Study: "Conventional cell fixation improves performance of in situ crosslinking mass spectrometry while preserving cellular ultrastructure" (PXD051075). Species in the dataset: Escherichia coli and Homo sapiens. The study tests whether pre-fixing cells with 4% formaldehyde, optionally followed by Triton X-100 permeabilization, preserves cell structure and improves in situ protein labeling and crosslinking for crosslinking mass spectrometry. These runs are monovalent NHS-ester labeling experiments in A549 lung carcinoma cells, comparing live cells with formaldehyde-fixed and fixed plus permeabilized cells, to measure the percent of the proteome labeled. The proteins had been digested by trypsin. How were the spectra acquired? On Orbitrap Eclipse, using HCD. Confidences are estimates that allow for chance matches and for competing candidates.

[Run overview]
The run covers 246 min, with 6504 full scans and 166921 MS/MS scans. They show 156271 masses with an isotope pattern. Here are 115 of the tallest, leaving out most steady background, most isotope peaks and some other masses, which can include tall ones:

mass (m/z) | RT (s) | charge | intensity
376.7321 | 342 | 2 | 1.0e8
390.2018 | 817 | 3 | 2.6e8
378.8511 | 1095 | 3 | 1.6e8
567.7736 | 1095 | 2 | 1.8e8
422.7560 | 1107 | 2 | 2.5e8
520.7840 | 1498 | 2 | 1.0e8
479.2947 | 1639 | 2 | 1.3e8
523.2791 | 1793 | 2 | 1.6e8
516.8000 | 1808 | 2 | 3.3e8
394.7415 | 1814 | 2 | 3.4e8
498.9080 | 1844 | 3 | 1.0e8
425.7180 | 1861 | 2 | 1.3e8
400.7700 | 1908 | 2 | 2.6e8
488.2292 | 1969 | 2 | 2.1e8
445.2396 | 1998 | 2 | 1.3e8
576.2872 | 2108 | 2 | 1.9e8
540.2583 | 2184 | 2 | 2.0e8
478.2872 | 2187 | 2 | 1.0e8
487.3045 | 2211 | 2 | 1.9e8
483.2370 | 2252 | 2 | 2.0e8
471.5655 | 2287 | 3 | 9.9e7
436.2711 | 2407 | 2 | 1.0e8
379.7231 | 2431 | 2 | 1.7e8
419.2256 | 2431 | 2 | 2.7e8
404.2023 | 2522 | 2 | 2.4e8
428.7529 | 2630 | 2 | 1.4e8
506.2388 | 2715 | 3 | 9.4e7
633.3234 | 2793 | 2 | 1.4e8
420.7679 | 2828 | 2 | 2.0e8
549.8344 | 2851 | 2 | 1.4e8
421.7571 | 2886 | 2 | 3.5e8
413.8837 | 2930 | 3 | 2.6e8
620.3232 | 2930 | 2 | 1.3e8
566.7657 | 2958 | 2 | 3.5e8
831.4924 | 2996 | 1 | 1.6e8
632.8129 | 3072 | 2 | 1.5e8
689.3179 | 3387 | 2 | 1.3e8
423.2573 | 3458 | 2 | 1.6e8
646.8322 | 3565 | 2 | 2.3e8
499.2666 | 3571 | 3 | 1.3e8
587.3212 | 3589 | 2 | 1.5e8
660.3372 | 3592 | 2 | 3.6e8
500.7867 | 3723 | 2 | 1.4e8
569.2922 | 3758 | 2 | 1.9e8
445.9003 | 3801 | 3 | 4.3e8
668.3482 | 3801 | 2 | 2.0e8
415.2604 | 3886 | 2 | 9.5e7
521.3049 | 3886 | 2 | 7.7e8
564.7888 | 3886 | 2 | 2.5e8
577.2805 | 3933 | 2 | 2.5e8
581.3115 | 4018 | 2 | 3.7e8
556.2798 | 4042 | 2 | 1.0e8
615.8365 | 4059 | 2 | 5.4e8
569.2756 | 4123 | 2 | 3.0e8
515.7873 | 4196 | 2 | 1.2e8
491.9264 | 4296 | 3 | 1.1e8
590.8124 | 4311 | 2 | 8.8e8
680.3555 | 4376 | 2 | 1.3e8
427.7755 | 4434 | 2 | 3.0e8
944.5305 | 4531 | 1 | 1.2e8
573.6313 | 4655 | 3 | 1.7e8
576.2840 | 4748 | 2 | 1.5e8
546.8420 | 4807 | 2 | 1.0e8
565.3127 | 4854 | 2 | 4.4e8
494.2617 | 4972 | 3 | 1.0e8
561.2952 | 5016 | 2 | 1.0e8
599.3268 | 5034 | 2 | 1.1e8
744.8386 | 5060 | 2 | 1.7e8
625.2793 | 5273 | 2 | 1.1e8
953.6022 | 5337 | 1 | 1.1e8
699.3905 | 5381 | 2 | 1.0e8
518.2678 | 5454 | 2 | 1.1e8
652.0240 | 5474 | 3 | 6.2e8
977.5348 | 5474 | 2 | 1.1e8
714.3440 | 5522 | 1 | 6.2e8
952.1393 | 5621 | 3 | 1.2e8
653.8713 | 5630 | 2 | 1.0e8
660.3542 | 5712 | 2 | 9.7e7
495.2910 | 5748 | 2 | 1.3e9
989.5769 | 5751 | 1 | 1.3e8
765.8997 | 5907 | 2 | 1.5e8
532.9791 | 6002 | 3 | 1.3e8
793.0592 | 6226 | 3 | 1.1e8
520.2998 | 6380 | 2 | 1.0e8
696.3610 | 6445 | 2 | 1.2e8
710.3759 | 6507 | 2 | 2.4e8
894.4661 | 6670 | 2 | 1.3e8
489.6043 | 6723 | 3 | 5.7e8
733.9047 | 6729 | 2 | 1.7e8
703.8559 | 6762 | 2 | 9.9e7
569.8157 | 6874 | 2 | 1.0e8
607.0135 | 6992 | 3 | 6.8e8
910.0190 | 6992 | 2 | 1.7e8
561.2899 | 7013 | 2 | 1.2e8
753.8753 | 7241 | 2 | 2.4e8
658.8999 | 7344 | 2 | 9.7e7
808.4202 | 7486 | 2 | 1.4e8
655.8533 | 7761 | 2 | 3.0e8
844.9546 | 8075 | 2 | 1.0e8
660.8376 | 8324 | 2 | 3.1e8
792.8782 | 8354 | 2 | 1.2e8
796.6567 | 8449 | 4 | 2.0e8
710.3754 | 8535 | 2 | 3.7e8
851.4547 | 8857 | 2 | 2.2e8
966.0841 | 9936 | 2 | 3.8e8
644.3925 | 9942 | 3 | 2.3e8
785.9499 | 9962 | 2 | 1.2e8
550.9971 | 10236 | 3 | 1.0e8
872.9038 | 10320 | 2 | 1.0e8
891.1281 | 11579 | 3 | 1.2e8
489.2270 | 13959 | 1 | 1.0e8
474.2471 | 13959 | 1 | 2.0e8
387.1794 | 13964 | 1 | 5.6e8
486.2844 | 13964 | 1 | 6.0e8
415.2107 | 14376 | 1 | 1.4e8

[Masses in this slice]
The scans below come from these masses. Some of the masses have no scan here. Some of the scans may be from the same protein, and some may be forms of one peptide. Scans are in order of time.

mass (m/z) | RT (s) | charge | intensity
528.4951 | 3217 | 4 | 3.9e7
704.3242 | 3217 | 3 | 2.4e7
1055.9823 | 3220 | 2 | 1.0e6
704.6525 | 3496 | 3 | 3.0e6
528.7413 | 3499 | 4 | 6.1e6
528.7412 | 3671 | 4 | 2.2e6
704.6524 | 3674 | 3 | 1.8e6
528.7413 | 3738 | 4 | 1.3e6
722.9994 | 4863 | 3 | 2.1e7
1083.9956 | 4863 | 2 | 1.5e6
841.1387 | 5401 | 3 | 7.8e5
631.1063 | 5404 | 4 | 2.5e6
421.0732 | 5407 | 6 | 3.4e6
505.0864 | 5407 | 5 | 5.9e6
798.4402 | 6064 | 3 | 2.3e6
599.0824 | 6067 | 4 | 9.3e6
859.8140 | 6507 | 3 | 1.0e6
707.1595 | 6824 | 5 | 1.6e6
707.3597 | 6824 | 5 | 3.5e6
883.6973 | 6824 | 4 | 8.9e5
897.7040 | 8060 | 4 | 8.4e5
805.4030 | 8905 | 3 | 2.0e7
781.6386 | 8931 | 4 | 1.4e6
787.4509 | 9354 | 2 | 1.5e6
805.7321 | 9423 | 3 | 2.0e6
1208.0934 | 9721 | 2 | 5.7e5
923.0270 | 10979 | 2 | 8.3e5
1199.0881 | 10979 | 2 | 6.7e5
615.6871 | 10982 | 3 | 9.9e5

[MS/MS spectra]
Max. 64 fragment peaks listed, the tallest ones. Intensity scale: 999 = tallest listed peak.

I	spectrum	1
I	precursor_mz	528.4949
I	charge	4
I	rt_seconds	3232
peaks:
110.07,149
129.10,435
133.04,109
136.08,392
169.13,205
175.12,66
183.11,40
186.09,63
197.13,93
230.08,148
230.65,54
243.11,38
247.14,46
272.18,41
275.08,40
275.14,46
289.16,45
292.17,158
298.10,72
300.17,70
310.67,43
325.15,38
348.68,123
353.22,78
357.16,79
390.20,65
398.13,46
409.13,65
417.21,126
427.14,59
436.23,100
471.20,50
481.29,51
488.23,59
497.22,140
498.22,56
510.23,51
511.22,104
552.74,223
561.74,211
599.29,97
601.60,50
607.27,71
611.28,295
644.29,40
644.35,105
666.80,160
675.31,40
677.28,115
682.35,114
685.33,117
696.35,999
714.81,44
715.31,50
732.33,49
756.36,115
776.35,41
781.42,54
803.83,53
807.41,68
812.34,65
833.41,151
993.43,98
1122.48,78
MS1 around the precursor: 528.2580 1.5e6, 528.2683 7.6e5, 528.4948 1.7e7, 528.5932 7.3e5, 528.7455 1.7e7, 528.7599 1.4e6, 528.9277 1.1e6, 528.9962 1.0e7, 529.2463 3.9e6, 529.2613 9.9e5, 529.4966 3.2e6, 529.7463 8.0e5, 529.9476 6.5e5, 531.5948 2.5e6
Suggested sequence: YKPVC(cam)NQVEC(cam)HPYFNR
Conf.: 99%
Protein: Aldo-keto reductase family 1 member C3 (AKR1C3, P42330)
Peak annotations: 110.07 imm. H, 133.04 imm. C(cam), 136.08 imm. Y, 169.13 PV-CO internal, 175.12 y_1, 197.13 PV internal, 243.11 NQ internal, 275.08 C(cam)N internal, 275.14 b_2-NH3, 289.16 y_2, 292.17 b_2, 298.10 C(cam)H internal, 348.68 y_5^2+, 357.16 PVC(cam) internal, 409.13 EC(cam)H-H2O internal, 417.21 y_6^2+, 427.14 EC(cam)H internal, 436.23 y_3, 471.20 PVC(cam)N internal, 497.22 y_7^2+, 552.74 y_8-H2O^2+, 561.74 y_8^2+, 599.29 y_4, 607.27 y_14^3+, 611.28 y_9^2+, 666.80 y_10-NH3^2+, 675.31 y_10^2+, 696.35 y_5, 732.33 y_11^2+, 803.83 y_12-NH3^2+, 812.34 y_12^2+, 833.41 y_6, 993.43 y_7, 1122.48 y_8

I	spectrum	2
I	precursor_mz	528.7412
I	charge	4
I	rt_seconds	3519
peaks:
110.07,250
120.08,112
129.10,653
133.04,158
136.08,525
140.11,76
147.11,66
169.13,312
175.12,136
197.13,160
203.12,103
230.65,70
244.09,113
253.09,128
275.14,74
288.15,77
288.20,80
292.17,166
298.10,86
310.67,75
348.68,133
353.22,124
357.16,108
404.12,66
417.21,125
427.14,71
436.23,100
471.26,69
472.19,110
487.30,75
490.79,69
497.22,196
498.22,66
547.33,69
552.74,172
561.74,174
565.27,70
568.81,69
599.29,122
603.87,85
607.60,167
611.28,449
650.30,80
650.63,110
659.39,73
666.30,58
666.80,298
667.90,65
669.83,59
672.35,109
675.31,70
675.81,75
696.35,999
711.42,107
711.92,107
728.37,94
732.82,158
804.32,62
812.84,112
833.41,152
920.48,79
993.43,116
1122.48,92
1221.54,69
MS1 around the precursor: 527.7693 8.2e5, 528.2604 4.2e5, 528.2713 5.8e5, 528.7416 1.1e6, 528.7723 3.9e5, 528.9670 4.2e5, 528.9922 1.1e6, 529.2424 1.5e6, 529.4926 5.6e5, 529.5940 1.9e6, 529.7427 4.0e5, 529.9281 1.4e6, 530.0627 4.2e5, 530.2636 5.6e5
Relative to scan 1, the neutral mass is about 0.99 Da heavier. Shared peaks include scan 1's y_6, y_6^2+, y_7, y_7^2+, y_8, y_8^2+, y_9^2+ and y_10^2+. Moved by the same mass, divided by the ion's charge: that scan's y_11^2+ to 732.82, y_12^2+ to 812.84, y_14^3+ to 607.60.
Suggested sequence: YKPVC(cam)N(deam)QVEC(cam)HPYFNR
Conf.: 95%
Protein: Aldo-keto reductase family 1 member C3 (AKR1C3, P42330)
Peak annotations: 110.07 imm. H, 120.08 imm. F, 133.04 imm. C(cam), 136.08 imm. Y, 169.13 PV-CO internal, 175.12 y_1, 197.13 PV internal, 244.09 N(deam)Q internal, 275.14 b_2-NH3, 292.17 b_2, 298.10 C(cam)H internal, 348.68 y_5^2+, 357.16 PVC(cam) internal, 404.12 C(cam)N(deam)Q internal, 417.21 y_6^2+, 427.14 EC(cam)H internal, 436.23 y_3, 471.26 b_4-NH3, 472.19 PVC(cam)N(deam) internal, 497.22 y_7^2+, 552.74 y_8-H2O^2+, 561.74 y_8^2+, 599.29 y_4, 607.60 y_14^3+, 611.28 y_9^2+, 650.30 y_15^3+, 650.63 y_15^3+ 13C, 666.30 y_10-H2O^2+, 666.80 y_10-NH3^2+, 675.31 y_10^2+, 675.81 y_10^2+ 13C, 696.35 y_5, 732.82 y_11^2+, 804.32 y_12-NH3^2+, 812.84 y_12^2+, 833.41 y_6, 993.43 y_7, 1122.48 y_8, 1221.54 y_9

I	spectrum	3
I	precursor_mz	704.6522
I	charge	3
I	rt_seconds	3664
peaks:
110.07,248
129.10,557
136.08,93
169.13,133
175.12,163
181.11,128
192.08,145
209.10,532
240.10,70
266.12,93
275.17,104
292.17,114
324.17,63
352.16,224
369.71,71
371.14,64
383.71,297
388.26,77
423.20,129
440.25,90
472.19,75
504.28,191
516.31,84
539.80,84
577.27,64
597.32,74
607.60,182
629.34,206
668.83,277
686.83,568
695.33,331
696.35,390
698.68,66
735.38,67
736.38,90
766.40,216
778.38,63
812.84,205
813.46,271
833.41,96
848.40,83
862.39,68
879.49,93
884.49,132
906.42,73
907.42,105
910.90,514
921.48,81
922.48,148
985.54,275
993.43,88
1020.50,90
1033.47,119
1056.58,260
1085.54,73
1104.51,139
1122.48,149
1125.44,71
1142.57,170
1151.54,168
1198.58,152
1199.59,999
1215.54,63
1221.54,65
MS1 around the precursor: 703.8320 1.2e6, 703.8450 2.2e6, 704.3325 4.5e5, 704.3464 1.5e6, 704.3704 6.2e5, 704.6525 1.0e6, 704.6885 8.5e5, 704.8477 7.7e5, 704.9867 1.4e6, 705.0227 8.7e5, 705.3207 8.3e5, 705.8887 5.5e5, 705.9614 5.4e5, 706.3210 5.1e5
The same neutral mass as scan 2, in a different charge state, but 2 min later. Recurring here: scan 2's y_1, y_5, y_6, y_7, y_8, y_9, y_12^2+ and y_14^3+.
Suggested sequence: YKPVC(cam)N(deam)QVEC(cam)HPYFNR
Conf.: 85%
Close rivals: YKPVC(cam)NQ(deam)VEC(cam)HPYFNR, probability 10%
Protein: Aldo-keto reductase family 1 member C3 (AKR1C3, P42330)
Peak annotations for the first candidate: 110.07 imm. H, 136.08 imm. Y, 175.12 y_1, 292.17 b_2, 607.60 y_14^3+, 696.35 y_5, 812.84 y_12^2+, 833.41 y_6, 910.90 y_14^2+, 993.43 y_7, 1122.48 y_8, 1221.54 y_9

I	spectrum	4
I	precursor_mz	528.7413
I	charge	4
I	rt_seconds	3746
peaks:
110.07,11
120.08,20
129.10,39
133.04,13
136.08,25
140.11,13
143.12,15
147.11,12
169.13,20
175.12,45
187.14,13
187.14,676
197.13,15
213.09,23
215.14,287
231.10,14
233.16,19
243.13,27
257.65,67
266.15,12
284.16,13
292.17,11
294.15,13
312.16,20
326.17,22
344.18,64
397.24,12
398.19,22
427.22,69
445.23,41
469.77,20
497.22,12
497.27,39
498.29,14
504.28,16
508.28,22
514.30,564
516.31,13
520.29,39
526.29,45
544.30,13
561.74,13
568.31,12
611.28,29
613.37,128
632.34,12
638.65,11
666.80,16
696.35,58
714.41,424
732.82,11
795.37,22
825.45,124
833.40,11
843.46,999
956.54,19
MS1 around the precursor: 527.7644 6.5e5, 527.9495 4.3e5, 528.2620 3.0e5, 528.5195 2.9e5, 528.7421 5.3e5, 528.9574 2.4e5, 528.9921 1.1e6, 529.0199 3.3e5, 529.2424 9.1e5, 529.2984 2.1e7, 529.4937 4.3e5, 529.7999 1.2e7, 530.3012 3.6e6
The same precursor as scan 2, but 4 min later. The peaks in common include that scan's b_2, y_1, y_5, y_6, y_7^2+, y_8^2+, y_9^2+ and y_11^2+.
Suggested sequence: YKPVC(cam)N(deam)QVEC(cam)HPYFNR
Conf.: 80%
Close rivals: YKPVC(cam)NQ(deam)VEC(cam)HPYFNR, probability 10%
Protein: Aldo-keto reductase family 1 member C3 (AKR1C3, P42330)
Peak annotations for the first candidate: 110.07 imm. H, 120.08 imm. F, 133.04 imm. C(cam), 136.08 imm. Y, 175.12 y_1, 292.17 b_2, 497.22 y_7^2+, 561.74 y_8^2+, 611.28 y_9^2+, 666.80 y_10-NH3^2+, 696.35 y_5, 732.82 y_11^2+, 833.40 y_6

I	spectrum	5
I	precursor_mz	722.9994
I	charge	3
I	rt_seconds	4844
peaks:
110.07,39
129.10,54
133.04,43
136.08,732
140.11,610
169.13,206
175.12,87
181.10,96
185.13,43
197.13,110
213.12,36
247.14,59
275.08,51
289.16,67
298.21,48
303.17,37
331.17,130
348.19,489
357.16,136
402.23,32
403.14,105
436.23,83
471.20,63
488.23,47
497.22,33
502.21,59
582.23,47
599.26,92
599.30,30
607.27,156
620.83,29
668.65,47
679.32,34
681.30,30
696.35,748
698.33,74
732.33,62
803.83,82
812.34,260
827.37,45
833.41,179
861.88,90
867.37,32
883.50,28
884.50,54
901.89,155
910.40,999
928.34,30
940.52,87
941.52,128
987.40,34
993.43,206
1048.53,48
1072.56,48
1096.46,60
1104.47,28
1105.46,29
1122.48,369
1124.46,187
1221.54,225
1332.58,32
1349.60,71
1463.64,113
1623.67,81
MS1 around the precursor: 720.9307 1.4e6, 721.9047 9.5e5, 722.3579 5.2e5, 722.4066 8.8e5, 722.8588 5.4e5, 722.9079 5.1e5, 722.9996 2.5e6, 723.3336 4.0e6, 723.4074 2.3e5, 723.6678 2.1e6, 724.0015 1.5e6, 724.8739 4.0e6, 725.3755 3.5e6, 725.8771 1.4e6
Against scan 1, this peptide measures about 56.03 Da heavier. Shared peaks include that scan's y_5, y_6, y_7, y_7^2+, y_8, y_11^2+, y_12^2+ and y_14^3+. Shifted by that mass: that scan's b_2 to 348.19.
Suggested sequence: YK(prop)PVC(cam)NQVEC(cam)HPYFNR
Conf.: 90%
Protein: Aldo-keto reductase family 1 member C3 (AKR1C3, P42330)
Peak annotations: 110.07 imm. H, 133.04 imm. C(cam), 136.08 imm. Y, 169.13 PV-CO internal, 175.12 y_1, 197.13 PV internal, 275.08 C(cam)N internal, 289.16 y_2, 331.17 b_2-NH3, 348.19 b_2, 357.16 PVC(cam) internal, 403.14 C(cam)NQ internal, 436.23 y_3, 471.20 PVC(cam)N internal, 497.22 y_7^2+, 502.21 VC(cam)NQ internal, 599.26 PVC(cam)NQ internal, 607.27 y_14^3+, 668.65 y_15^3+, 679.32 y_5-NH3, 696.35 y_5, 698.33 PVC(cam)NQV internal, 732.33 y_11^2+, 803.83 y_12-NH3^2+, 812.34 y_12^2+, 833.41 y_6, 861.88 y_13^2+, 901.89 y_14-NH3^2+, 910.40 y_14^2+, 993.43 y_7, 1104.47 y_8-H2O, 1105.46 y_8-NH3, 1122.48 y_8, 1221.54 y_9, 1332.58 y_10-NH3, 1349.60 y_10, 1463.64 y_11, 1623.67 y_12

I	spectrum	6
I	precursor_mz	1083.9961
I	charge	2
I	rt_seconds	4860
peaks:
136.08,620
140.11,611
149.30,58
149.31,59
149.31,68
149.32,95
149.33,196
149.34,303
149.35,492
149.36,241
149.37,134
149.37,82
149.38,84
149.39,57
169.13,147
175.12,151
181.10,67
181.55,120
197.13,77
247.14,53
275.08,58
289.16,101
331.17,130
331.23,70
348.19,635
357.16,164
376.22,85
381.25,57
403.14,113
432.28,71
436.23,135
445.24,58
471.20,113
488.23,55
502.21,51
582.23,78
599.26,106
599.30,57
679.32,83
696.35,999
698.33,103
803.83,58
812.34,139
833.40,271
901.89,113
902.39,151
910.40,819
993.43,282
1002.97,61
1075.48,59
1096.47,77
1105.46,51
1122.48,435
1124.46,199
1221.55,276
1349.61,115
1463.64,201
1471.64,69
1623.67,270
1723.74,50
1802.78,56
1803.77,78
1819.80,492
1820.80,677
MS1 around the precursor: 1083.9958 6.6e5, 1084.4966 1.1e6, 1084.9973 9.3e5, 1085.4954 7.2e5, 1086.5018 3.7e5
Same neutral mass as scan 5, in a different charge state and at about the same time. Shared peaks include that scan's y_7, y_8, y_9, y_10, y_11, y_12, y_12^2+ and y_14^2+.
Suggested sequence: YK(prop)PVC(cam)NQVEC(cam)HPYFNR
Conf.: 90%
Protein: Aldo-keto reductase family 1 member C3 (AKR1C3, P42330)
Peak annotations: 136.08 imm. Y, 169.13 PV-CO internal, 175.12 y_1, 197.13 PV internal, 275.08 C(cam)N internal, 289.16 y_2, 331.17 b_2-NH3, 348.19 b_2, 357.16 PVC(cam) internal, 381.25 K(prop)PV internal, 403.14 C(cam)NQ internal, 436.23 y_3, 445.24 b_3, 471.20 PVC(cam)N internal, 502.21 VC(cam)NQ internal, 599.26 PVC(cam)NQ internal, 679.32 y_5-NH3, 696.35 y_5, 698.33 PVC(cam)NQV internal, 803.83 y_12-NH3^2+, 812.34 y_12^2+, 833.40 y_6, 901.89 y_14-NH3^2+, 902.39 y_14-NH3^2+ 13C, 910.40 y_14^2+, 993.43 y_7, 1075.48 precursor-NH3^2+, 1105.46 y_8-NH3, 1122.48 y_8, 1221.55 y_9, 1349.61 y_10, 1463.64 y_11, 1471.64 b_11, 1623.67 y_12, 1802.78 y_14-NH3, 1803.77 y_14-NH3 13C, 1819.80 y_14, 1820.80 y_14 13C

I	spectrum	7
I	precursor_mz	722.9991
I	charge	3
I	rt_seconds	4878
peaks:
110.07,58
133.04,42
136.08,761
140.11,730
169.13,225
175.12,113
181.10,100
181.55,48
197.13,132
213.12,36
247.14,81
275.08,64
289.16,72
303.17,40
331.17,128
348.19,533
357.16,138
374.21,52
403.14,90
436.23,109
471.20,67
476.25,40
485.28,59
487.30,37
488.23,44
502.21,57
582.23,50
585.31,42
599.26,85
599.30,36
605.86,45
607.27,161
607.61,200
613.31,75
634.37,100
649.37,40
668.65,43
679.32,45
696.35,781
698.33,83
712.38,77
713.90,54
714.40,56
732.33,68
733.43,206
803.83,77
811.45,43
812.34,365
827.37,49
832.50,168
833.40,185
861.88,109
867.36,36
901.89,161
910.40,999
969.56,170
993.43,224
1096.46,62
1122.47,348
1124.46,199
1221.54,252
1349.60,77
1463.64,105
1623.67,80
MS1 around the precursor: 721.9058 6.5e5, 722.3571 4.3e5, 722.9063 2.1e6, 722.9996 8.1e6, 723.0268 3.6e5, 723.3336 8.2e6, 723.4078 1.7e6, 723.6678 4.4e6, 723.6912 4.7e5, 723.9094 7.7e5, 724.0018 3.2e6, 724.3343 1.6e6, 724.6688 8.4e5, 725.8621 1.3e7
The same precursor as scan 5. Recurring here: scan 5's y_11, y_11^2+, y_12, y_12^2+, y_13^2+, y_14^2+, y_14^3+ and y_15^3+.
Suggested sequence: YK(prop)PVC(cam)NQVEC(cam)HPYFNR
Conf.: 90%
Protein: Aldo-keto reductase family 1 member C3 (AKR1C3, P42330)
Peak annotations: 110.07 imm. H, 133.04 imm. C(cam), 136.08 imm. Y, 169.13 PV-CO internal, 175.12 y_1, 197.13 PV internal, 275.08 C(cam)N internal, 289.16 y_2, 331.17 b_2-NH3, 348.19 b_2, 357.16 PVC(cam) internal, 403.14 C(cam)NQ internal, 436.23 y_3, 471.20 PVC(cam)N internal, 502.21 VC(cam)NQ internal, 599.26 PVC(cam)NQ internal, 607.27 y_14^3+, 607.61 y_14^3+ 13C, 668.65 y_15^3+, 679.32 y_5-NH3, 696.35 y_5, 732.33 y_11^2+, 803.83 y_12-NH3^2+, 812.34 y_12^2+, 833.40 y_6, 861.88 y_13^2+, 901.89 y_14-NH3^2+, 910.40 y_14^2+, 993.43 y_7, 1122.47 y_8, 1221.54 y_9, 1349.60 y_10, 1463.64 y_11, 1623.67 y_12

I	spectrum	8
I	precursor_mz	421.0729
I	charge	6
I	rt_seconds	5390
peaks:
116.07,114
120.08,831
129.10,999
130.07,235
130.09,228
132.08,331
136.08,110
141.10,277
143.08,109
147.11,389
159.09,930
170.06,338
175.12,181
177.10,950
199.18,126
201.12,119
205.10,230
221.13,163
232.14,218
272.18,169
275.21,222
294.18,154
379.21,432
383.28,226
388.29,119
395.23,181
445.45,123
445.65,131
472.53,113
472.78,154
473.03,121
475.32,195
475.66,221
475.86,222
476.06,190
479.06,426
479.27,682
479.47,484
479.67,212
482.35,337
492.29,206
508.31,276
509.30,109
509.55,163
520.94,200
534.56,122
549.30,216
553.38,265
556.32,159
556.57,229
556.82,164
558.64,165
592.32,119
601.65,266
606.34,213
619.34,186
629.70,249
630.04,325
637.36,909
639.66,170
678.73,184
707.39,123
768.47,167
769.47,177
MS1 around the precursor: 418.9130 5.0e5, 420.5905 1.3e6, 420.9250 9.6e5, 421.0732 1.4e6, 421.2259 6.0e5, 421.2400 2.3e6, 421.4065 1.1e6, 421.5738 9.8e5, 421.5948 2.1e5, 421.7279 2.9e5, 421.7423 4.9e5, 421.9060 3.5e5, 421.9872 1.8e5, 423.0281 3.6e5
Suggested sequence: LWSTFHRPELVRPALENSLKK
Conf.: 90%
Protein: Aldo-keto reductase family 1 member C3 (AKR1C3, P42330)
Peak annotations: 120.08 imm. F, 129.10 y_1-H2O, 130.09 y_1-NH3, 147.11 y_1, 159.09 imm. W, 272.18 a_2, 275.21 y_2, 388.29 y_3, 475.32 y_4, 629.70 y_16^3+, 630.04 y_16^3+ 13C, 678.73 y_17^3+
Looks chimeric with: RILVATNLFGR [z=3] - 175.12 y_1, 232.14 y_2, 379.21 y_3, 383.28 b_3, 482.35 b_4, 492.29 y_4, 553.38 b_5, 606.34 y_5, 707.39 y_6, 768.47 b_7

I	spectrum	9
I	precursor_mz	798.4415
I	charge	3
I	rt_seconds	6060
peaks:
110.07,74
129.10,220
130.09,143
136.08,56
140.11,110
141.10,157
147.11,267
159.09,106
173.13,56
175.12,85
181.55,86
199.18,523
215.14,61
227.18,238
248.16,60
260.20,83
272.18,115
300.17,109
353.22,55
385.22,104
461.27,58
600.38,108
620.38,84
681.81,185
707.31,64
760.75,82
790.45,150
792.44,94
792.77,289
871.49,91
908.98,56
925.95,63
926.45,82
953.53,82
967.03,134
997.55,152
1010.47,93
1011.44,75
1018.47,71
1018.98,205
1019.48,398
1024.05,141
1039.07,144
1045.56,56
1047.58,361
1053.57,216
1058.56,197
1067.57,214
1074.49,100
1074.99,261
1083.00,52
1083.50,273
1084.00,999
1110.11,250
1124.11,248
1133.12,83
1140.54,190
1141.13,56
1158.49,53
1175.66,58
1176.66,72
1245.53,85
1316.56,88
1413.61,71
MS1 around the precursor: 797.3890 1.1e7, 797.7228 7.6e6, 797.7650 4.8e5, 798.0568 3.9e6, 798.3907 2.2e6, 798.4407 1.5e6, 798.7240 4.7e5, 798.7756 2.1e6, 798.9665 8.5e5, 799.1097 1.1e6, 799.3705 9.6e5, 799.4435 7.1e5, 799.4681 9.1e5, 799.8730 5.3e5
Suggested sequence: LWSTFHRPELVRPALENSLK
Conf.: 90%
Protein: Aldo-keto reductase family 1 member C3 (AKR1C3, P42330)
Peak annotations: 110.07 imm. H, 129.10 y_1-H2O, 130.09 y_1-NH3, 147.11 y_1, 159.09 imm. W, 260.20 y_2, 272.18 a_2, 300.17 b_2, 461.27 y_4, 620.38 y_11^2+, 760.75 y_19^3+, 792.44 precursor-H2O^3+, 792.77 precursor-NH3^3+, 871.49 y_8, 953.53 y_16^2+, 967.03 b_16^2+, 1024.05 b_17^2+, 1039.07 y_18-NH3^2+, 1047.58 y_18^2+, 1058.56 b_18-H2O^2+, 1067.57 b_18^2+, 1124.11 b_19^2+

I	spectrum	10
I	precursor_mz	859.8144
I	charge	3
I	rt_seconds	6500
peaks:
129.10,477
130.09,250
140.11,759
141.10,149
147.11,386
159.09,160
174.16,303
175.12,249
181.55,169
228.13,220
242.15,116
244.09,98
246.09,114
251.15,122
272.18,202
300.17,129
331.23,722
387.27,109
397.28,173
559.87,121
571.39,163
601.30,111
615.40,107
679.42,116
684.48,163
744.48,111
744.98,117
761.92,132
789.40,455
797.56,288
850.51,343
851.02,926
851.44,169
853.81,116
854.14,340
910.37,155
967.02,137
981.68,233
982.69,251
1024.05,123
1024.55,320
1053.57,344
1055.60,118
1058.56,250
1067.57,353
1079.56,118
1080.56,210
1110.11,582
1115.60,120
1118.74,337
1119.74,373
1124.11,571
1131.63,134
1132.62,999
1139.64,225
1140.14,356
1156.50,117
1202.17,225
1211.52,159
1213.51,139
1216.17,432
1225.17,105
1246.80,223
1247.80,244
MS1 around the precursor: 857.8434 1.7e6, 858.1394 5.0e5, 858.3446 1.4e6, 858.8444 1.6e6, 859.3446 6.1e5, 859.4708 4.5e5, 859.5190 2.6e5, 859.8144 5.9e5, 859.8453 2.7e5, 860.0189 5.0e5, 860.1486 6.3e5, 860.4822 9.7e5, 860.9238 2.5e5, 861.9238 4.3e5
Suggested sequence: LWSTFHRPELVRPALENSLK(prop)K
Conf.: 40%
Protein: Aldo-keto reductase family 1 member C3 (AKR1C3, P42330), if the peptide is right
Peak annotations: 129.10 y_1-H2O, 130.09 y_1-NH3, 147.11 y_1, 159.09 imm. W, 272.18 a_2, 300.17 b_2, 331.23 y_2, 761.92 b_12^2+, 853.81 precursor-H2O^3+, 854.14 precursor-NH3^3+, 967.02 b_16^2+, 1024.05 b_17^2+, 1055.60 y_9, 1058.56 b_18-H2O^2+, 1067.57 b_18^2+, 1115.60 b_19-NH3^2+, 1124.11 b_19^2+, 1139.64 y_19^2+, 1140.14 y_19^2+ 13C, 1216.17 b_20^2+

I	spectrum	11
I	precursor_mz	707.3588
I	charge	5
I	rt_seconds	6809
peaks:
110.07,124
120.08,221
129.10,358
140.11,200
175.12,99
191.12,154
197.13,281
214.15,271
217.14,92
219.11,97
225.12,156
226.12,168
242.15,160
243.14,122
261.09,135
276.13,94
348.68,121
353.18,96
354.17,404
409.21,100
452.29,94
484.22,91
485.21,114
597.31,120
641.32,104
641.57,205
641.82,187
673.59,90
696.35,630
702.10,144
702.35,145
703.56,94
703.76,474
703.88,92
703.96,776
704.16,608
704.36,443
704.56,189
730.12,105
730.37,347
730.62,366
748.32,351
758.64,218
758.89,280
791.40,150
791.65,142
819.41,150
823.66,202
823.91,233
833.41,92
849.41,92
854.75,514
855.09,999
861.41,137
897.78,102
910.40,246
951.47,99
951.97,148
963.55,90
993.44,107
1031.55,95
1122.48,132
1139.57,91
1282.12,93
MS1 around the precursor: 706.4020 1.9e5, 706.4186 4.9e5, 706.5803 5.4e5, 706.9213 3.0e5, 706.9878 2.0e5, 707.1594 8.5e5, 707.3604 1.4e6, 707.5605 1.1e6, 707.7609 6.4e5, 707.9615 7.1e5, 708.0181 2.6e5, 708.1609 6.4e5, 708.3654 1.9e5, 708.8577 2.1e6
Suggested sequence: QLEMILNKPGLKYK(cam)PVC(cam)NQVEC(cam)HPYFNR
Conf.: 20%
Close rivals: QLEMILNKPGLK(cam)YKPVC(cam)NQVEC(cam)HPYFNR, probability 15%
Protein: Aldo-keto reductase family 1 member C3 (AKR1C3, P42330), if the peptide is right
Peak annotations for the first candidate: 110.07 imm. H, 120.08 imm. F, 175.12 y_1, 197.13 PV internal, 214.15 a_2, 225.12 b_2-NH3, 242.15 b_2, 243.14 NK internal, 261.09 EM internal, 348.68 y_5^2+, 353.18 b_3-H2O, 354.17 b_3-NH3, 484.22 b_4-H2O, 485.21 b_4-NH3, 597.31 b_5-H2O, 696.35 y_5, 703.76 precursor-H2O^5+, 703.96 precursor-NH3^5+, 704.16 precursor-NH3^5+ 13C, 704.36 precursor-NH3^5+ 13C2, 704.56 precursor-NH3^5+ 13C3, 833.41 y_6, 855.09 y_20^3+, 897.78 y_21^3+, 910.40 y_14^2+, 993.44 y_7, 1122.48 y_8, 1282.12 y_20^2+

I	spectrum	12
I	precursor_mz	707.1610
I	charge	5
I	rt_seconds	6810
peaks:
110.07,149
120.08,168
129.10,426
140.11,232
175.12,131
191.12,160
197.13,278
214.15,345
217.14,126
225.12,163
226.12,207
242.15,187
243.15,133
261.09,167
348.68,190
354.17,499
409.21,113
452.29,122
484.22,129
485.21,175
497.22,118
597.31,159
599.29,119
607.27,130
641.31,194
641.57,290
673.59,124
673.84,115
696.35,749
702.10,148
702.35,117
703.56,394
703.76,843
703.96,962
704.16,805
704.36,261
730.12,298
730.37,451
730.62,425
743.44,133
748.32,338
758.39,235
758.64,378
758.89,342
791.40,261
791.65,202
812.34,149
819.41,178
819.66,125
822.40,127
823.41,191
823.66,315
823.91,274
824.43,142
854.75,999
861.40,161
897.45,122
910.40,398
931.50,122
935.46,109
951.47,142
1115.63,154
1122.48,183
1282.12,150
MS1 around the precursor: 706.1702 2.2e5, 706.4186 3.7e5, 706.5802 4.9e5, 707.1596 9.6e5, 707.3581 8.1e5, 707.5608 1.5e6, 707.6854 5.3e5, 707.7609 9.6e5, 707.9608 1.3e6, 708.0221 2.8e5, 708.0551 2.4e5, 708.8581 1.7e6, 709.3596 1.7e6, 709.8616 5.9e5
Suggested sequence: QLEMILNK(prop)PGLKYKPVC(cam)NQVEC(cam)HPYFNR
Conf.: 15%
Close rivals: QLEMILNKPGLK(prop)YKPVC(cam)NQVEC(cam)HPYFNR, probability 15%; QLEMILNKPGLKYK(prop)PVC(cam)NQVEC(cam)HPYFNR, probability 10%
Protein: Aldo-keto reductase family 1 member C3 (AKR1C3, P42330), if the peptide is right
Peak annotations for the first candidate: 110.07 imm. H, 120.08 imm. F, 175.12 y_1, 214.15 a_2, 225.12 b_2-NH3, 242.15 b_2, 348.68 y_5^2+, 354.17 b_3-NH3, 452.29 K(prop)PGL internal, 484.22 b_4-H2O, 485.21 b_4-NH3, 497.22 y_7^2+, 597.31 b_5-H2O, 599.29 y_4, 607.27 y_14^3+, 696.35 y_5, 703.56 precursor-H2O^5+, 703.76 precursor-NH3^5+, 703.96 precursor-NH3^5+ 13C, 704.16 precursor-NH3^5+ 13C2, 704.36 precursor-NH3^5+ 13C3, 812.34 y_12^2+, 824.43 b_7-H2O, 897.45 y_21^3+, 910.40 y_14^2+, 935.46 y_22^3+, 1122.48 y_8

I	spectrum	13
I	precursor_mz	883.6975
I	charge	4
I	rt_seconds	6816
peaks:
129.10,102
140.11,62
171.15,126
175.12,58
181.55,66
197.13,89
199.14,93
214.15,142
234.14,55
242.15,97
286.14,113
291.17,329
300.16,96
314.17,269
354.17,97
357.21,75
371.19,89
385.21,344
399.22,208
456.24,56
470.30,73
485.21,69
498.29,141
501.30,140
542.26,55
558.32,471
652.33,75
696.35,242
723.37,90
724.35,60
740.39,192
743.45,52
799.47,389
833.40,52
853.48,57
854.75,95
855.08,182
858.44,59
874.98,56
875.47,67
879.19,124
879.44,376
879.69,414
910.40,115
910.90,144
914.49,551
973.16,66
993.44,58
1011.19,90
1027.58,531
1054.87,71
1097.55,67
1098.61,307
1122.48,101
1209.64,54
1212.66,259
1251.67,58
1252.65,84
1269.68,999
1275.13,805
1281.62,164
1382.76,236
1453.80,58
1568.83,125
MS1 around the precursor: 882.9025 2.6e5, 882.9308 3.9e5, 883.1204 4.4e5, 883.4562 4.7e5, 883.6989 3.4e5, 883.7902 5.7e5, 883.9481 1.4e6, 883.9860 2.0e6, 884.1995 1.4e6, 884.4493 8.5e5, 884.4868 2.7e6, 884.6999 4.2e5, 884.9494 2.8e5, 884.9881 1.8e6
Suggested sequence: QLEMILNKPGLK(prop)YKPVC(cam)NQVEC(cam)HPYFNR
Conf.: 25%
Close rivals: QLEMILNKPGLKYK(prop)PVC(cam)NQVEC(cam)HPYFNR, probability 10%
Protein: Aldo-keto reductase family 1 member C3 (AKR1C3, P42330), if the peptide is right
Peak annotations for the first candidate: 175.12 y_1, 214.15 a_2, 242.15 b_2, 354.17 b_3-NH3, 371.19 b_3, 485.21 b_4-NH3, 696.35 y_5, 833.40 y_6, 854.75 y_20^3+, 855.08 y_20^3+ 13C, 879.19 precursor-H2O^4+, 879.44 precursor-NH3^4+, 879.69 precursor-NH3^4+ 13C, 910.40 y_14^2+, 910.90 y_14^2+ 13C, 973.16 y_23^3+, 993.44 y_7, 1097.55 y_26^3+, 1122.48 y_8, 1281.62 y_20^2+

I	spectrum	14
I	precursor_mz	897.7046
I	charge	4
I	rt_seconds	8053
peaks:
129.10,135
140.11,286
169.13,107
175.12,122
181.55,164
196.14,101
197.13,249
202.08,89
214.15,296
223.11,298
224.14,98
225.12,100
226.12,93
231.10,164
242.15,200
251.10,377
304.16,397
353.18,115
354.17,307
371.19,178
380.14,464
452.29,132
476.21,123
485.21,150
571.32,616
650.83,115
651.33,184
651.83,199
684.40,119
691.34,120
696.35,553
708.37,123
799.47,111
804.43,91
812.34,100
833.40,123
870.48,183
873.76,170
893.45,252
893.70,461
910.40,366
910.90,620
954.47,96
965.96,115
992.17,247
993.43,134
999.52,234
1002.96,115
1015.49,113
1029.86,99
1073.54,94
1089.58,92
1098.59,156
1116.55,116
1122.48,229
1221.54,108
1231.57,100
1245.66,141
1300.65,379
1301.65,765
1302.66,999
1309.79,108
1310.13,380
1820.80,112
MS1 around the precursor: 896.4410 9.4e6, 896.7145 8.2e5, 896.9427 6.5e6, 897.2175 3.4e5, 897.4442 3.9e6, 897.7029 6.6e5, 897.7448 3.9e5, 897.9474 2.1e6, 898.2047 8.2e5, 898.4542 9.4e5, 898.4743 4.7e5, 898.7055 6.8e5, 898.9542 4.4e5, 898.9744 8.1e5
Suggested sequence: QLEMILNK(prop)PGLK(prop)YKPVC(cam)NQVEC(cam)HPYFNR
Conf.: 15%
Close rivals: QLEMILNK(prop)PGLKYK(prop)PVC(cam)NQVEC(cam)HPYFNR, probability 10%; QLEMILNKPGLK(prop)YK(prop)PVC(cam)NQVEC(cam)HPYFNR, probability 10%
Protein: Aldo-keto reductase family 1 member C3 (AKR1C3, P42330), if the peptide is right
Peak annotations for the first candidate: 175.12 y_1, 214.15 a_2, 224.14 b_2-H2O, 225.12 b_2-NH3, 242.15 b_2, 353.18 b_3-H2O, 354.17 b_3-NH3, 371.19 b_3, 452.29 K(prop)PGL internal, 485.21 b_4-NH3, 696.35 y_5, 812.34 y_12^2+, 833.40 y_6, 893.45 precursor-NH3^4+, 893.70 precursor-NH3^4+ 13C, 910.40 y_14^2+, 910.90 y_14^2+ 13C, 993.43 y_7, 1122.48 y_8, 1221.54 y_9

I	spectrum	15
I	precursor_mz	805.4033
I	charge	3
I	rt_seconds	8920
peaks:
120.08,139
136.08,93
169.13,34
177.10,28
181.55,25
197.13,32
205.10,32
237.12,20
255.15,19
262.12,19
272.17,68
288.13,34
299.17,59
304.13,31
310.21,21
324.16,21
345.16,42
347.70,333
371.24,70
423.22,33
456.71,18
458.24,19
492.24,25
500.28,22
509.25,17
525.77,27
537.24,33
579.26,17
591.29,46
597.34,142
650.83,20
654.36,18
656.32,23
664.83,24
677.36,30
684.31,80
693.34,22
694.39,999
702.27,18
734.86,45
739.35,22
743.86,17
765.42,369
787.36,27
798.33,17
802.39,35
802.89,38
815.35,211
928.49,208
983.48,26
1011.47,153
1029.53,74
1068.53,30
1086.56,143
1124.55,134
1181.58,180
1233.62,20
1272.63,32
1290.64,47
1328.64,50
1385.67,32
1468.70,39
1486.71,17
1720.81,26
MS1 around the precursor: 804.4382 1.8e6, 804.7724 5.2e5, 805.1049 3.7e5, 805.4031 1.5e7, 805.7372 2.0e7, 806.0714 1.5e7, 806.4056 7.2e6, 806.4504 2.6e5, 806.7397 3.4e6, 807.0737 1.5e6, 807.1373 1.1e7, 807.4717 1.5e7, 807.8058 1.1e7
Suggested sequence: LNDGHFMPVLGFGTYAPPEVPR
Conf.: 99%
Protein: Aldo-keto reductase family 1 member C3 (AKR1C3, P42330) (or a close relative)
Peak annotations: 120.08 imm. F, 136.08 imm. Y, 169.13 PV-CO internal, 177.10 GF-CO internal, 197.13 PV internal, 205.10 GF internal, 255.15 y_2-NH3, 262.12 GFG internal, 272.17 y_2, 299.17 y_5^2+, 310.21 PVL internal, 324.16 PPE internal, 347.70 y_6^2+, 371.24 y_3, 423.22 PPEV internal, 456.71 b_8^2+, 500.28 y_4, 509.25 a_5, 537.24 b_5, 591.29 b_11^2+, 597.34 y_5, 656.32 b_12-NH3^2+, 664.83 b_12^2+, 677.36 y_6-NH3, 684.31 b_6, 693.34 b_13^2+, 694.39 y_6, 734.86 b_14-H2O^2+, 743.86 b_14^2+, 765.42 y_7, 787.36 a_7, 798.33 b_7-NH3, 815.35 b_7, 928.49 y_8, 983.48 a_9, 1011.47 b_9, 1029.53 y_9, 1086.56 y_10, 1124.55 b_10, 1181.58 b_11, 1233.62 y_11, 1272.63 y_12-H2O, 1290.64 y_12, 1328.64 b_12, 1385.67 b_13, 1468.70 b_14-H2O, 1486.71 b_14, 1720.81 b_16

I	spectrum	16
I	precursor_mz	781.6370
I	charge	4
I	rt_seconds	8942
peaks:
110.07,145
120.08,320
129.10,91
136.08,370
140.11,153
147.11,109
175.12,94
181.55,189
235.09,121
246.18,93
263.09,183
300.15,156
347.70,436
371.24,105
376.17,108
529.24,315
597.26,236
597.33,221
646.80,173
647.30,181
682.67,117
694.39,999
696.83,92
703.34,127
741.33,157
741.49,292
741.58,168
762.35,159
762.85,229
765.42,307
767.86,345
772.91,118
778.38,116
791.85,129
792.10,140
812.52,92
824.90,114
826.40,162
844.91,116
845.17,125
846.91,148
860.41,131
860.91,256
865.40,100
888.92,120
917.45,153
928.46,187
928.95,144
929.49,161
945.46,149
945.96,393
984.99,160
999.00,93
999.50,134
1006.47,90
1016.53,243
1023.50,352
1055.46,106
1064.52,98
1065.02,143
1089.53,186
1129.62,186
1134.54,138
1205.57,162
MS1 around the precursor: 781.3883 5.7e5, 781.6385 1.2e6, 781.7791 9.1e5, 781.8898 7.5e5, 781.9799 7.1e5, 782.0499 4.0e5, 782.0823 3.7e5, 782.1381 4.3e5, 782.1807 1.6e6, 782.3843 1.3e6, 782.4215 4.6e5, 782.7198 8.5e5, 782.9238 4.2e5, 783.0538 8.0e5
Suggested sequence: HQC(cam)VK(cam)LNDGHFMPVLGFGTYAPPEVPR
Conf.: 15%
Close rivals: H(cam)QC(cam)VKLNDGHFMPVLGFGTYAPPEVPR, probability 5%; HQC(cam)VKLNDGH(cam)FMPVLGFGTYAPPEVPR, probability 5%
Protein: Aldo-keto reductase family 1 member C3 (AKR1C3, P42330), if the peptide is right
Peak annotations for the first candidate: 110.07 imm. H, 120.08 imm. F, 136.08 imm. Y, 175.12 y_1, 347.70 y_6^2+, 371.24 y_3, 376.17 FMP internal, 597.33 y_5, 694.39 y_6, 762.85 b_12^2+, 765.42 y_7, 860.91 b_14^2+, 917.45 b_15^2+, 945.96 b_16^2+, 999.00 y_18-H2O^2+, 999.50 y_18-NH3^2+, 1089.53 b_19-H2O^2+

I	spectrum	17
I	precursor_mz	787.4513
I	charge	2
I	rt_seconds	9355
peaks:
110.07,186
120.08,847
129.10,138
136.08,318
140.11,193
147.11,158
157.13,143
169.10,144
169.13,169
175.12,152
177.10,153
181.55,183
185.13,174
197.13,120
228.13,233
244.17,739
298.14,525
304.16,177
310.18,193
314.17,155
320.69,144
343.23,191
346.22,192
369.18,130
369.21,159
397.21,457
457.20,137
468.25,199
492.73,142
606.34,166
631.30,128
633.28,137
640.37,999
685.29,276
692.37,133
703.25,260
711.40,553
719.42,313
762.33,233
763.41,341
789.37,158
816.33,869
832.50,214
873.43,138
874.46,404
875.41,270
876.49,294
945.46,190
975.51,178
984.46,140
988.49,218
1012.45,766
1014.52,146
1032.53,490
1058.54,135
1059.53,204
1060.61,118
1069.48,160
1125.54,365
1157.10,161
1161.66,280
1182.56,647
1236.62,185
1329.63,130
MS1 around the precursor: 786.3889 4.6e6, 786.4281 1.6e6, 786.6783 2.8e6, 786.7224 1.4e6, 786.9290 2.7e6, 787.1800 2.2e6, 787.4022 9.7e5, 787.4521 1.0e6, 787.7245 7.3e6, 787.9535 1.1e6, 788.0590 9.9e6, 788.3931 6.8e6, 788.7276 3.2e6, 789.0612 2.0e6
Suggested sequence: ALEVTK(prop)LAIEAGFR
Conf.: 75%
Protein: Aldo-keto reductase family 1 member C3 (AKR1C3, P42330), if the peptide is right
Peak annotations: 120.08 imm. F, 157.13 a_2, 175.12 y_1, 185.13 b_2, 314.17 b_3, 692.37 y_6, 763.41 y_7, 876.49 y_8, 1060.61 y_9, 1161.66 y_10

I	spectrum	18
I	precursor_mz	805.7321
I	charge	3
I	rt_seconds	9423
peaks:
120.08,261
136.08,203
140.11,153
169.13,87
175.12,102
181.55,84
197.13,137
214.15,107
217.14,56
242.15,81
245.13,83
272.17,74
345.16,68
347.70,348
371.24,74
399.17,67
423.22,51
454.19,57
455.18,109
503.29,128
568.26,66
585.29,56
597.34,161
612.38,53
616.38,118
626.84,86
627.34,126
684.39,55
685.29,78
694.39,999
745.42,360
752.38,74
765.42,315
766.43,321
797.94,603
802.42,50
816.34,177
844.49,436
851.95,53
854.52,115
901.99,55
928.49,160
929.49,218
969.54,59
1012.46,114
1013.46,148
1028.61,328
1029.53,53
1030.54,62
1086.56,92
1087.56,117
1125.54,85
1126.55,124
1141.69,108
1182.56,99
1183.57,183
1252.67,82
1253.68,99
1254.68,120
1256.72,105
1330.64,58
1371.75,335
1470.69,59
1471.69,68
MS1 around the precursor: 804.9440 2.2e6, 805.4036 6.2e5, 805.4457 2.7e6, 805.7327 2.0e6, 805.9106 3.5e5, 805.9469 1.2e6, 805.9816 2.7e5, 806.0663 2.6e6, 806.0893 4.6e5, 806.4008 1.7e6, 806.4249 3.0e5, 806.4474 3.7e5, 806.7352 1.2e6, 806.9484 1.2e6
Against scan 15, this peptide measures about 0.99 Da heavier. Shared peaks include that scan's y_3, y_5, y_6, y_6^2+, y_7, y_8, y_9 and y_10. Moved by the same mass: that scan's b_6 to 685.29, b_7 to 816.34, b_9 to 1012.46, b_10 to 1125.54, b_11 to 1182.56.
Suggested sequence: LN(deam)DGHFMPVLGFGTYAPPEVPR
Conf.: 95%
Protein: Aldo-keto reductase family 1 member C3 (AKR1C3, P42330) (or a close relative)
Peak annotations: 120.08 imm. F, 136.08 imm. Y, 175.12 y_1, 272.17 y_2, 347.70 y_6^2+, 371.24 y_3, 423.22 PPEV internal, 597.34 y_5, 685.29 b_6, 694.39 y_6, 765.42 y_7, 816.34 b_7, 928.49 y_8, 1012.46 b_9, 1029.53 y_9, 1030.54 y_9 13C, 1086.56 y_10, 1087.56 y_10 13C, 1125.54 b_10, 1182.56 b_11

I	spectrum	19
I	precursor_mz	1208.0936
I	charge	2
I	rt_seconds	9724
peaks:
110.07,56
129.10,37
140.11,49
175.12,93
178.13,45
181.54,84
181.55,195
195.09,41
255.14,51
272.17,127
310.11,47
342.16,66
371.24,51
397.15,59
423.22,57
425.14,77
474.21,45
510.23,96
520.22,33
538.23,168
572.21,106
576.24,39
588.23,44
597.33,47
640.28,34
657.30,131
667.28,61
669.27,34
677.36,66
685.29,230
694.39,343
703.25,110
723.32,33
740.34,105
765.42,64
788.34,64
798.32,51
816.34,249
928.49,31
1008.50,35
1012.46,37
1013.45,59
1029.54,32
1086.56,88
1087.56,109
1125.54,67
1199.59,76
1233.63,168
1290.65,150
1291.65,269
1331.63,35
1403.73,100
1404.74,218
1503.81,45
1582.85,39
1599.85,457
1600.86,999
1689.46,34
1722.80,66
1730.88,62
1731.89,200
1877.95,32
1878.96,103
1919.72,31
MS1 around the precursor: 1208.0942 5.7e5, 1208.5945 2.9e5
Same neutral mass as scan 18, in a different charge state, but 5 min later. The peaks in common include that scan's y_2, y_3, y_5, y_6, y_7, y_8, y_9 and y_10.
Suggested sequence: LN(deam)DGHFMPVLGFGTYAPPEVPR
Conf.: 80%
Protein: Aldo-keto reductase family 1 member C3 (AKR1C3, P42330) (or a close relative), if the peptide is right
Peak annotations: 110.07 imm. H, 175.12 y_1, 195.09 GH internal, 255.14 y_2-NH3, 272.17 y_2, 310.11 DGH internal, 342.16 GHF internal, 371.24 y_3, 423.22 PPEV internal, 425.14 N(deam)DGH internal, 510.23 a_5, 520.22 b_5-H2O, 538.23 b_5, 597.33 y_5, 657.30 a_6, 667.28 b_6-H2O, 677.36 y_6-NH3, 685.29 b_6, 694.39 y_6, 765.42 y_7, 788.34 a_7, 798.32 b_7-H2O, 816.34 b_7, 928.49 y_8, 1012.46 b_9, 1029.54 y_9, 1086.56 y_10, 1087.56 y_10 13C, 1125.54 b_10, 1199.59 precursor-NH3^2+, 1233.63 y_11, 1290.65 y_12, 1403.73 y_13, 1599.85 y_15, 1730.88 y_16, 1877.95 y_17

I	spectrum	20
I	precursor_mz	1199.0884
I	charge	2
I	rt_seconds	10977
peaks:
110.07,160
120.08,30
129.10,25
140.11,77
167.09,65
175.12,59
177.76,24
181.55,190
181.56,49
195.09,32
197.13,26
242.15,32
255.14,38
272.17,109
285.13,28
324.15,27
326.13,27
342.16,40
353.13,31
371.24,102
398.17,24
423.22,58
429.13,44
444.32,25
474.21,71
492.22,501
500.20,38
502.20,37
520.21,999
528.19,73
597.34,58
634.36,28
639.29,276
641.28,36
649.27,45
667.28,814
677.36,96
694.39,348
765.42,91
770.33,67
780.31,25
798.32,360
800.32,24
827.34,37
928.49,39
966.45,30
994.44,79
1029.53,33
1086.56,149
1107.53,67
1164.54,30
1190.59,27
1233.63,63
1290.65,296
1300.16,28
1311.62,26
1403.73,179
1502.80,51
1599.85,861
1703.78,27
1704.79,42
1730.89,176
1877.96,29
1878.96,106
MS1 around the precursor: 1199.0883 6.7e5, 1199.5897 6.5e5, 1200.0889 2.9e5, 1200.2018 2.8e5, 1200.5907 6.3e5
Compared with scan 15, this peptide measures about 17.03 Da lighter. Shared peaks include that scan's y_5, y_6, y_7, y_8, y_9, y_10, y_11 and y_12. Shifted by that mass: scan 15's b_5 to 520.21, b_6 to 667.28, b_7 to 798.32, b_9 to 994.44, b_10 to 1107.53.
Suggested sequence: LN(-nh3)DGHFMPVLGFGTYAPPEVPR
Conf.: 70%
Protein: Aldo-keto reductase family 1 member C3 (AKR1C3, P42330) (or a close relative), if the peptide is right
Peak annotations: 110.07 imm. H, 120.08 imm. F, 167.09 GH-CO internal, 175.12 y_1, 195.09 GH internal, 197.13 PV internal, 255.14 y_2-NH3, 272.17 y_2, 285.13 HF internal, 324.15 PPE internal, 326.13 b_3, 342.16 GHF internal, 371.24 y_3, 423.22 PPEV internal, 492.22 a_5, 502.20 b_5-H2O, 520.21 b_5, 597.34 y_5, 639.29 a_6, 649.27 b_6-H2O, 667.28 b_6, 677.36 y_6-NH3, 694.39 y_6, 765.42 y_7, 770.33 a_7, 780.31 b_7-H2O, 798.32 b_7, 928.49 y_8, 966.45 a_9, 994.44 b_9, 1029.53 y_9, 1086.56 y_10, 1107.53 b_10, 1164.54 b_11, 1233.63 y_11, 1290.65 y_12, 1311.62 b_12, 1403.73 y_13, 1502.80 y_14, 1599.85 y_15, 1703.78 b_16, 1704.79 b_16 13C, 1730.89 y_16, 1877.96 y_17

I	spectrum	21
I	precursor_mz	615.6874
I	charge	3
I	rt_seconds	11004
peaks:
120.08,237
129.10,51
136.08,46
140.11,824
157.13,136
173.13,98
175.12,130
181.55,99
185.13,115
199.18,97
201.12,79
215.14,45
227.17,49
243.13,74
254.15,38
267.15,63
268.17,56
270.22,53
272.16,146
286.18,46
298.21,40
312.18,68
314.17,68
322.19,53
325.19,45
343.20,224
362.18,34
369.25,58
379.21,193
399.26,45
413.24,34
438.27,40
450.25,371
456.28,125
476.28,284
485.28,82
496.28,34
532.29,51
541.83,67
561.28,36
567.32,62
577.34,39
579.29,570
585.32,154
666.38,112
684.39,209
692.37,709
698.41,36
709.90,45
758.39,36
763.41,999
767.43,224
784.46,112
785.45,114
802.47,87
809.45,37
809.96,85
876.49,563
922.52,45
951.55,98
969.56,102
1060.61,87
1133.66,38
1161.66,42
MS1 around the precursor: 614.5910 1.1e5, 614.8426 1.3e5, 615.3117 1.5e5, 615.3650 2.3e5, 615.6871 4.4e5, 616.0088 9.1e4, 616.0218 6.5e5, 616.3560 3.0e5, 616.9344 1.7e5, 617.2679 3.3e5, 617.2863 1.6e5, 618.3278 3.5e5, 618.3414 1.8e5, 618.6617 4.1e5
Suggested sequence: SK(prop)ALEVTK(prop)LAIEAGFR
Conf.: 80%
Protein: Aldo-keto reductase family 1 member C3 (AKR1C3, P42330), if the peptide is right
Peak annotations: 120.08 imm. F, 157.13 AL-CO internal, 173.13 VT-CO internal, 175.12 y_1, 185.13 AL internal, 201.12 VT internal, 215.14 LE-CO internal, 243.13 LE internal, 254.15 b_2-H2O, 268.17 TK(prop)-H2O internal, 270.22 K(prop)L-CO internal, 272.16 b_2, 286.18 TK(prop) internal, 298.21 K(prop)L internal, 314.17 ALE internal, 322.19 y_2, 325.19 b_3-H2O, 343.20 b_3, 362.18 y_3-NH3, 369.25 K(prop)AL internal, 379.21 y_3, 399.26 TK(prop)L internal, 413.24 ALEV internal, 438.27 b_4-H2O, 450.25 y_4, 456.28 b_4, 476.28 b_8-H2O^2+, 485.28 b_8^2+, 541.83 b_9^2+, 561.28 y_5-H2O, 567.32 b_5-H2O, 577.34 b_10^2+, 579.29 y_5, 585.32 b_5, 666.38 b_6-H2O, 684.39 b_6, 692.37 y_6, 698.41 b_12^2+, 763.41 y_7, 767.43 b_7-H2O, 785.45 b_7, 876.49 y_8, 951.55 b_8-H2O, 969.56 b_8, 1060.61 y_9, 1161.66 y_10

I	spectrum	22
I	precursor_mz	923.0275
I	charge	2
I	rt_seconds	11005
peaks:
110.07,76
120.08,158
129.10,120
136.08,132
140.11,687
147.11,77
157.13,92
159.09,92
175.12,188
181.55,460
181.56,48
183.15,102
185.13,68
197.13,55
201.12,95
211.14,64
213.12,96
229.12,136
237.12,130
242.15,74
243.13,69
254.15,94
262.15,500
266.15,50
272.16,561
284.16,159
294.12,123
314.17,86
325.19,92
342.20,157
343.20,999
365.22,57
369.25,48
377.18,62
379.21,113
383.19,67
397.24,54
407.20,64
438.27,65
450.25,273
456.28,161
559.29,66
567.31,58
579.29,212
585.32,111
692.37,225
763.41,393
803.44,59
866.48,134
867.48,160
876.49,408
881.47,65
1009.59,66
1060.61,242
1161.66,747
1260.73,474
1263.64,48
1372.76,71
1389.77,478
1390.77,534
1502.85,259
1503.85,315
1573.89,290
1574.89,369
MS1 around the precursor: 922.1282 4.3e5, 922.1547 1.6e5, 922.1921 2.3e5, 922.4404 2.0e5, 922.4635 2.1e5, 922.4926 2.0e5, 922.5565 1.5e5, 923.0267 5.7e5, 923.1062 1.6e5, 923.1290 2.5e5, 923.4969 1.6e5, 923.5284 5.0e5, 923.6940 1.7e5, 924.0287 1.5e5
Suggested sequence: SK(prop)ALEVTK(prop)LAIEAGFR
Conf.: 90%
Protein: Aldo-keto reductase family 1 member C3 (AKR1C3, P42330)
Peak annotations: 120.08 imm. F, 157.13 AL-CO internal, 175.12 y_1, 185.13 AL internal, 201.12 VT internal, 229.12 EV internal, 243.13 LE internal, 254.15 b_2-H2O, 272.16 b_2, 314.17 ALE internal, 325.19 b_3-H2O, 342.20 LEV internal, 343.20 b_3, 369.25 K(prop)AL internal, 379.21 y_3, 438.27 b_4-H2O, 450.25 y_4, 456.28 b_4, 567.31 b_5-H2O, 579.29 y_5, 585.32 b_5, 692.37 y_6, 763.41 y_7, 876.49 y_8, 1060.61 y_9, 1161.66 y_10, 1260.73 y_11, 1389.77 y_12, 1390.77 y_12 13C, 1502.85 y_13, 1503.85 y_13 13C, 1573.89 y_14, 1574.89 y_14 13C

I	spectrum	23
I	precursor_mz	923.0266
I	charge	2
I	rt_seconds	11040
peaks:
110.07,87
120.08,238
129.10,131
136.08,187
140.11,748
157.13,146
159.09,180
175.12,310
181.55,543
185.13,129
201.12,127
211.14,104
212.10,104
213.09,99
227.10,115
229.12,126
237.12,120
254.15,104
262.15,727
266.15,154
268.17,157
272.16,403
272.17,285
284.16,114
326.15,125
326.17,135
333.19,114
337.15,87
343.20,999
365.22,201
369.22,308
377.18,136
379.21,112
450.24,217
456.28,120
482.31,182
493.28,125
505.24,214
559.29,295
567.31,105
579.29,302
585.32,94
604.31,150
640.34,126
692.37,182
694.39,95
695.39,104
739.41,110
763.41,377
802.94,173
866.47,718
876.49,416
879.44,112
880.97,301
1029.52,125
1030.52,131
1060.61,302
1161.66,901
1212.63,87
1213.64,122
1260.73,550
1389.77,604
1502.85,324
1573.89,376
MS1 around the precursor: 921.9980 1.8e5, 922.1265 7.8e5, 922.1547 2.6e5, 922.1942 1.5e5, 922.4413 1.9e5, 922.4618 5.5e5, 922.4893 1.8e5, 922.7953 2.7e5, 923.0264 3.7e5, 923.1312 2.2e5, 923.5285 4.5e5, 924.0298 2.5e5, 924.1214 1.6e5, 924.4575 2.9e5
Same precursor as scan 22. The peaks in common include that scan's y_7, y_8, y_9, y_10, y_11, y_12, y_13 and y_14.
Suggested sequence: SK(prop)ALEVTK(prop)LAIEAGFR
Conf.: 90%
Protein: Aldo-keto reductase family 1 member C3 (AKR1C3, P42330)
Peak annotations: 120.08 imm. F, 157.13 AL-CO internal, 175.12 y_1, 185.13 AL internal, 201.12 VT internal, 229.12 EV internal, 254.15 b_2-H2O, 272.16 b_2, 326.17 b_3-NH3, 343.20 b_3, 379.21 y_3, 450.24 y_4, 456.28 b_4, 567.31 b_5-H2O, 579.29 y_5, 585.32 b_5, 692.37 y_6, 695.39 y_12^2+, 763.41 y_7, 876.49 y_8, 1060.61 y_9, 1161.66 y_10, 1260.73 y_11, 1389.77 y_12, 1502.85 y_13, 1573.89 y_14

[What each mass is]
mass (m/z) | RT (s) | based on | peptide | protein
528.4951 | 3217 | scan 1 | YKPVC(cam)NQVEC(cam)HPYFNR | AKR1C3
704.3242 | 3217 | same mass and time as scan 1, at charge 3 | YKPVC(cam)NQVEC(cam)HPYFNR | AKR1C3
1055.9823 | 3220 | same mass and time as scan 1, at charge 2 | YKPVC(cam)NQVEC(cam)HPYFNR | AKR1C3
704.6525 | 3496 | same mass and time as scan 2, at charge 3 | YKPVC(cam)N(deam)QVEC(cam)HPYFNR | AKR1C3
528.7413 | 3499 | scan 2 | YKPVC(cam)N(deam)QVEC(cam)HPYFNR | AKR1C3
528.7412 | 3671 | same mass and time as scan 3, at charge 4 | YKPVC(cam)N(deam)QVEC(cam)HPYFNR (site uncertain) | AKR1C3
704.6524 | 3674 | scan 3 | YKPVC(cam)N(deam)QVEC(cam)HPYFNR (site uncertain) | AKR1C3
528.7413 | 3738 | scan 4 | YKPVC(cam)N(deam)QVEC(cam)HPYFNR (site uncertain) | AKR1C3
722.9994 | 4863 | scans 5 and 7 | YK(prop)PVC(cam)NQVEC(cam)HPYFNR | AKR1C3
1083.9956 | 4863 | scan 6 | YK(prop)PVC(cam)NQVEC(cam)HPYFNR | AKR1C3
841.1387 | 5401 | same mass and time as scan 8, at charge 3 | LWSTFHRPELVRPALENSLKK | AKR1C3
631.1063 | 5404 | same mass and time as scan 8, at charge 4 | LWSTFHRPELVRPALENSLKK | AKR1C3
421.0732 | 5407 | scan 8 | LWSTFHRPELVRPALENSLKK | AKR1C3
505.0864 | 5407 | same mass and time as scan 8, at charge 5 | LWSTFHRPELVRPALENSLKK | AKR1C3
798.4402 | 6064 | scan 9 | LWSTFHRPELVRPALENSLK | AKR1C3
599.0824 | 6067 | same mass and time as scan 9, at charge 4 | LWSTFHRPELVRPALENSLK | AKR1C3
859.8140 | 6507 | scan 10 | LWSTFHRPELVRPALENSLK(prop)K (only a guess) | AKR1C3, if the peptide is right
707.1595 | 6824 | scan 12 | QLEMILNK(prop)PGLKYKPVC(cam)NQVEC(cam)HPYFNR (only a guess) | AKR1C3, if the peptide is right
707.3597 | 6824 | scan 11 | QLEMILNKPGLKYK(cam)PVC(cam)NQVEC(cam)HPYFNR (only a guess) | AKR1C3, if the peptide is right
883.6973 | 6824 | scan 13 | QLEMILNKPGLK(prop)YKPVC(cam)NQVEC(cam)HPYFNR (only a guess) | AKR1C3, if the peptide is right
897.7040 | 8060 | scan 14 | QLEMILNK(prop)PGLK(prop)YKPVC(cam)NQVEC(cam)HPYFNR (only a guess) | AKR1C3, if the peptide is right
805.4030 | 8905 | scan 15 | LNDGHFMPVLGFGTYAPPEVPR | AKR1C3 (or a close relative)
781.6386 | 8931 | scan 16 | HQC(cam)VK(cam)LNDGHFMPVLGFGTYAPPEVPR (only a guess) | AKR1C3, if the peptide is right
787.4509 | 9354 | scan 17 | ALEVTK(prop)LAIEAGFR (uncertain) | AKR1C3, if the peptide is right
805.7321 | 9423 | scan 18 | LN(deam)DGHFMPVLGFGTYAPPEVPR | AKR1C3 (or a close relative)
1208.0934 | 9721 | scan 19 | LN(deam)DGHFMPVLGFGTYAPPEVPR (uncertain) | AKR1C3 (or a close relative), if the peptide is right
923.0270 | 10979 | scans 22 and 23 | SK(prop)ALEVTK(prop)LAIEAGFR | AKR1C3
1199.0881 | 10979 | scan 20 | LN(-nh3)DGHFMPVLGFGTYAPPEVPR (uncertain) | AKR1C3 (or a close relative), if the peptide is right
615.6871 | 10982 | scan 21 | SK(prop)ALEVTK(prop)LAIEAGFR (uncertain) | AKR1C3, if the peptide is right

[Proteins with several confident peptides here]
- Scans 1, 2, 3, 4, 5, 6, 7, 8, 9, 15, 18, 22 and 23: 5 peptides of Aldo-keto reductase family 1 member C3 (AKR1C3, P42330). These scans cover residues 10-47, 85-105 and 184-199 of its 323 residues. 1 of the peptides could also come from a close relative. Scans 10, 11, 12, 13, 14, 16, 17, 19, 20 and 21 may belong here too.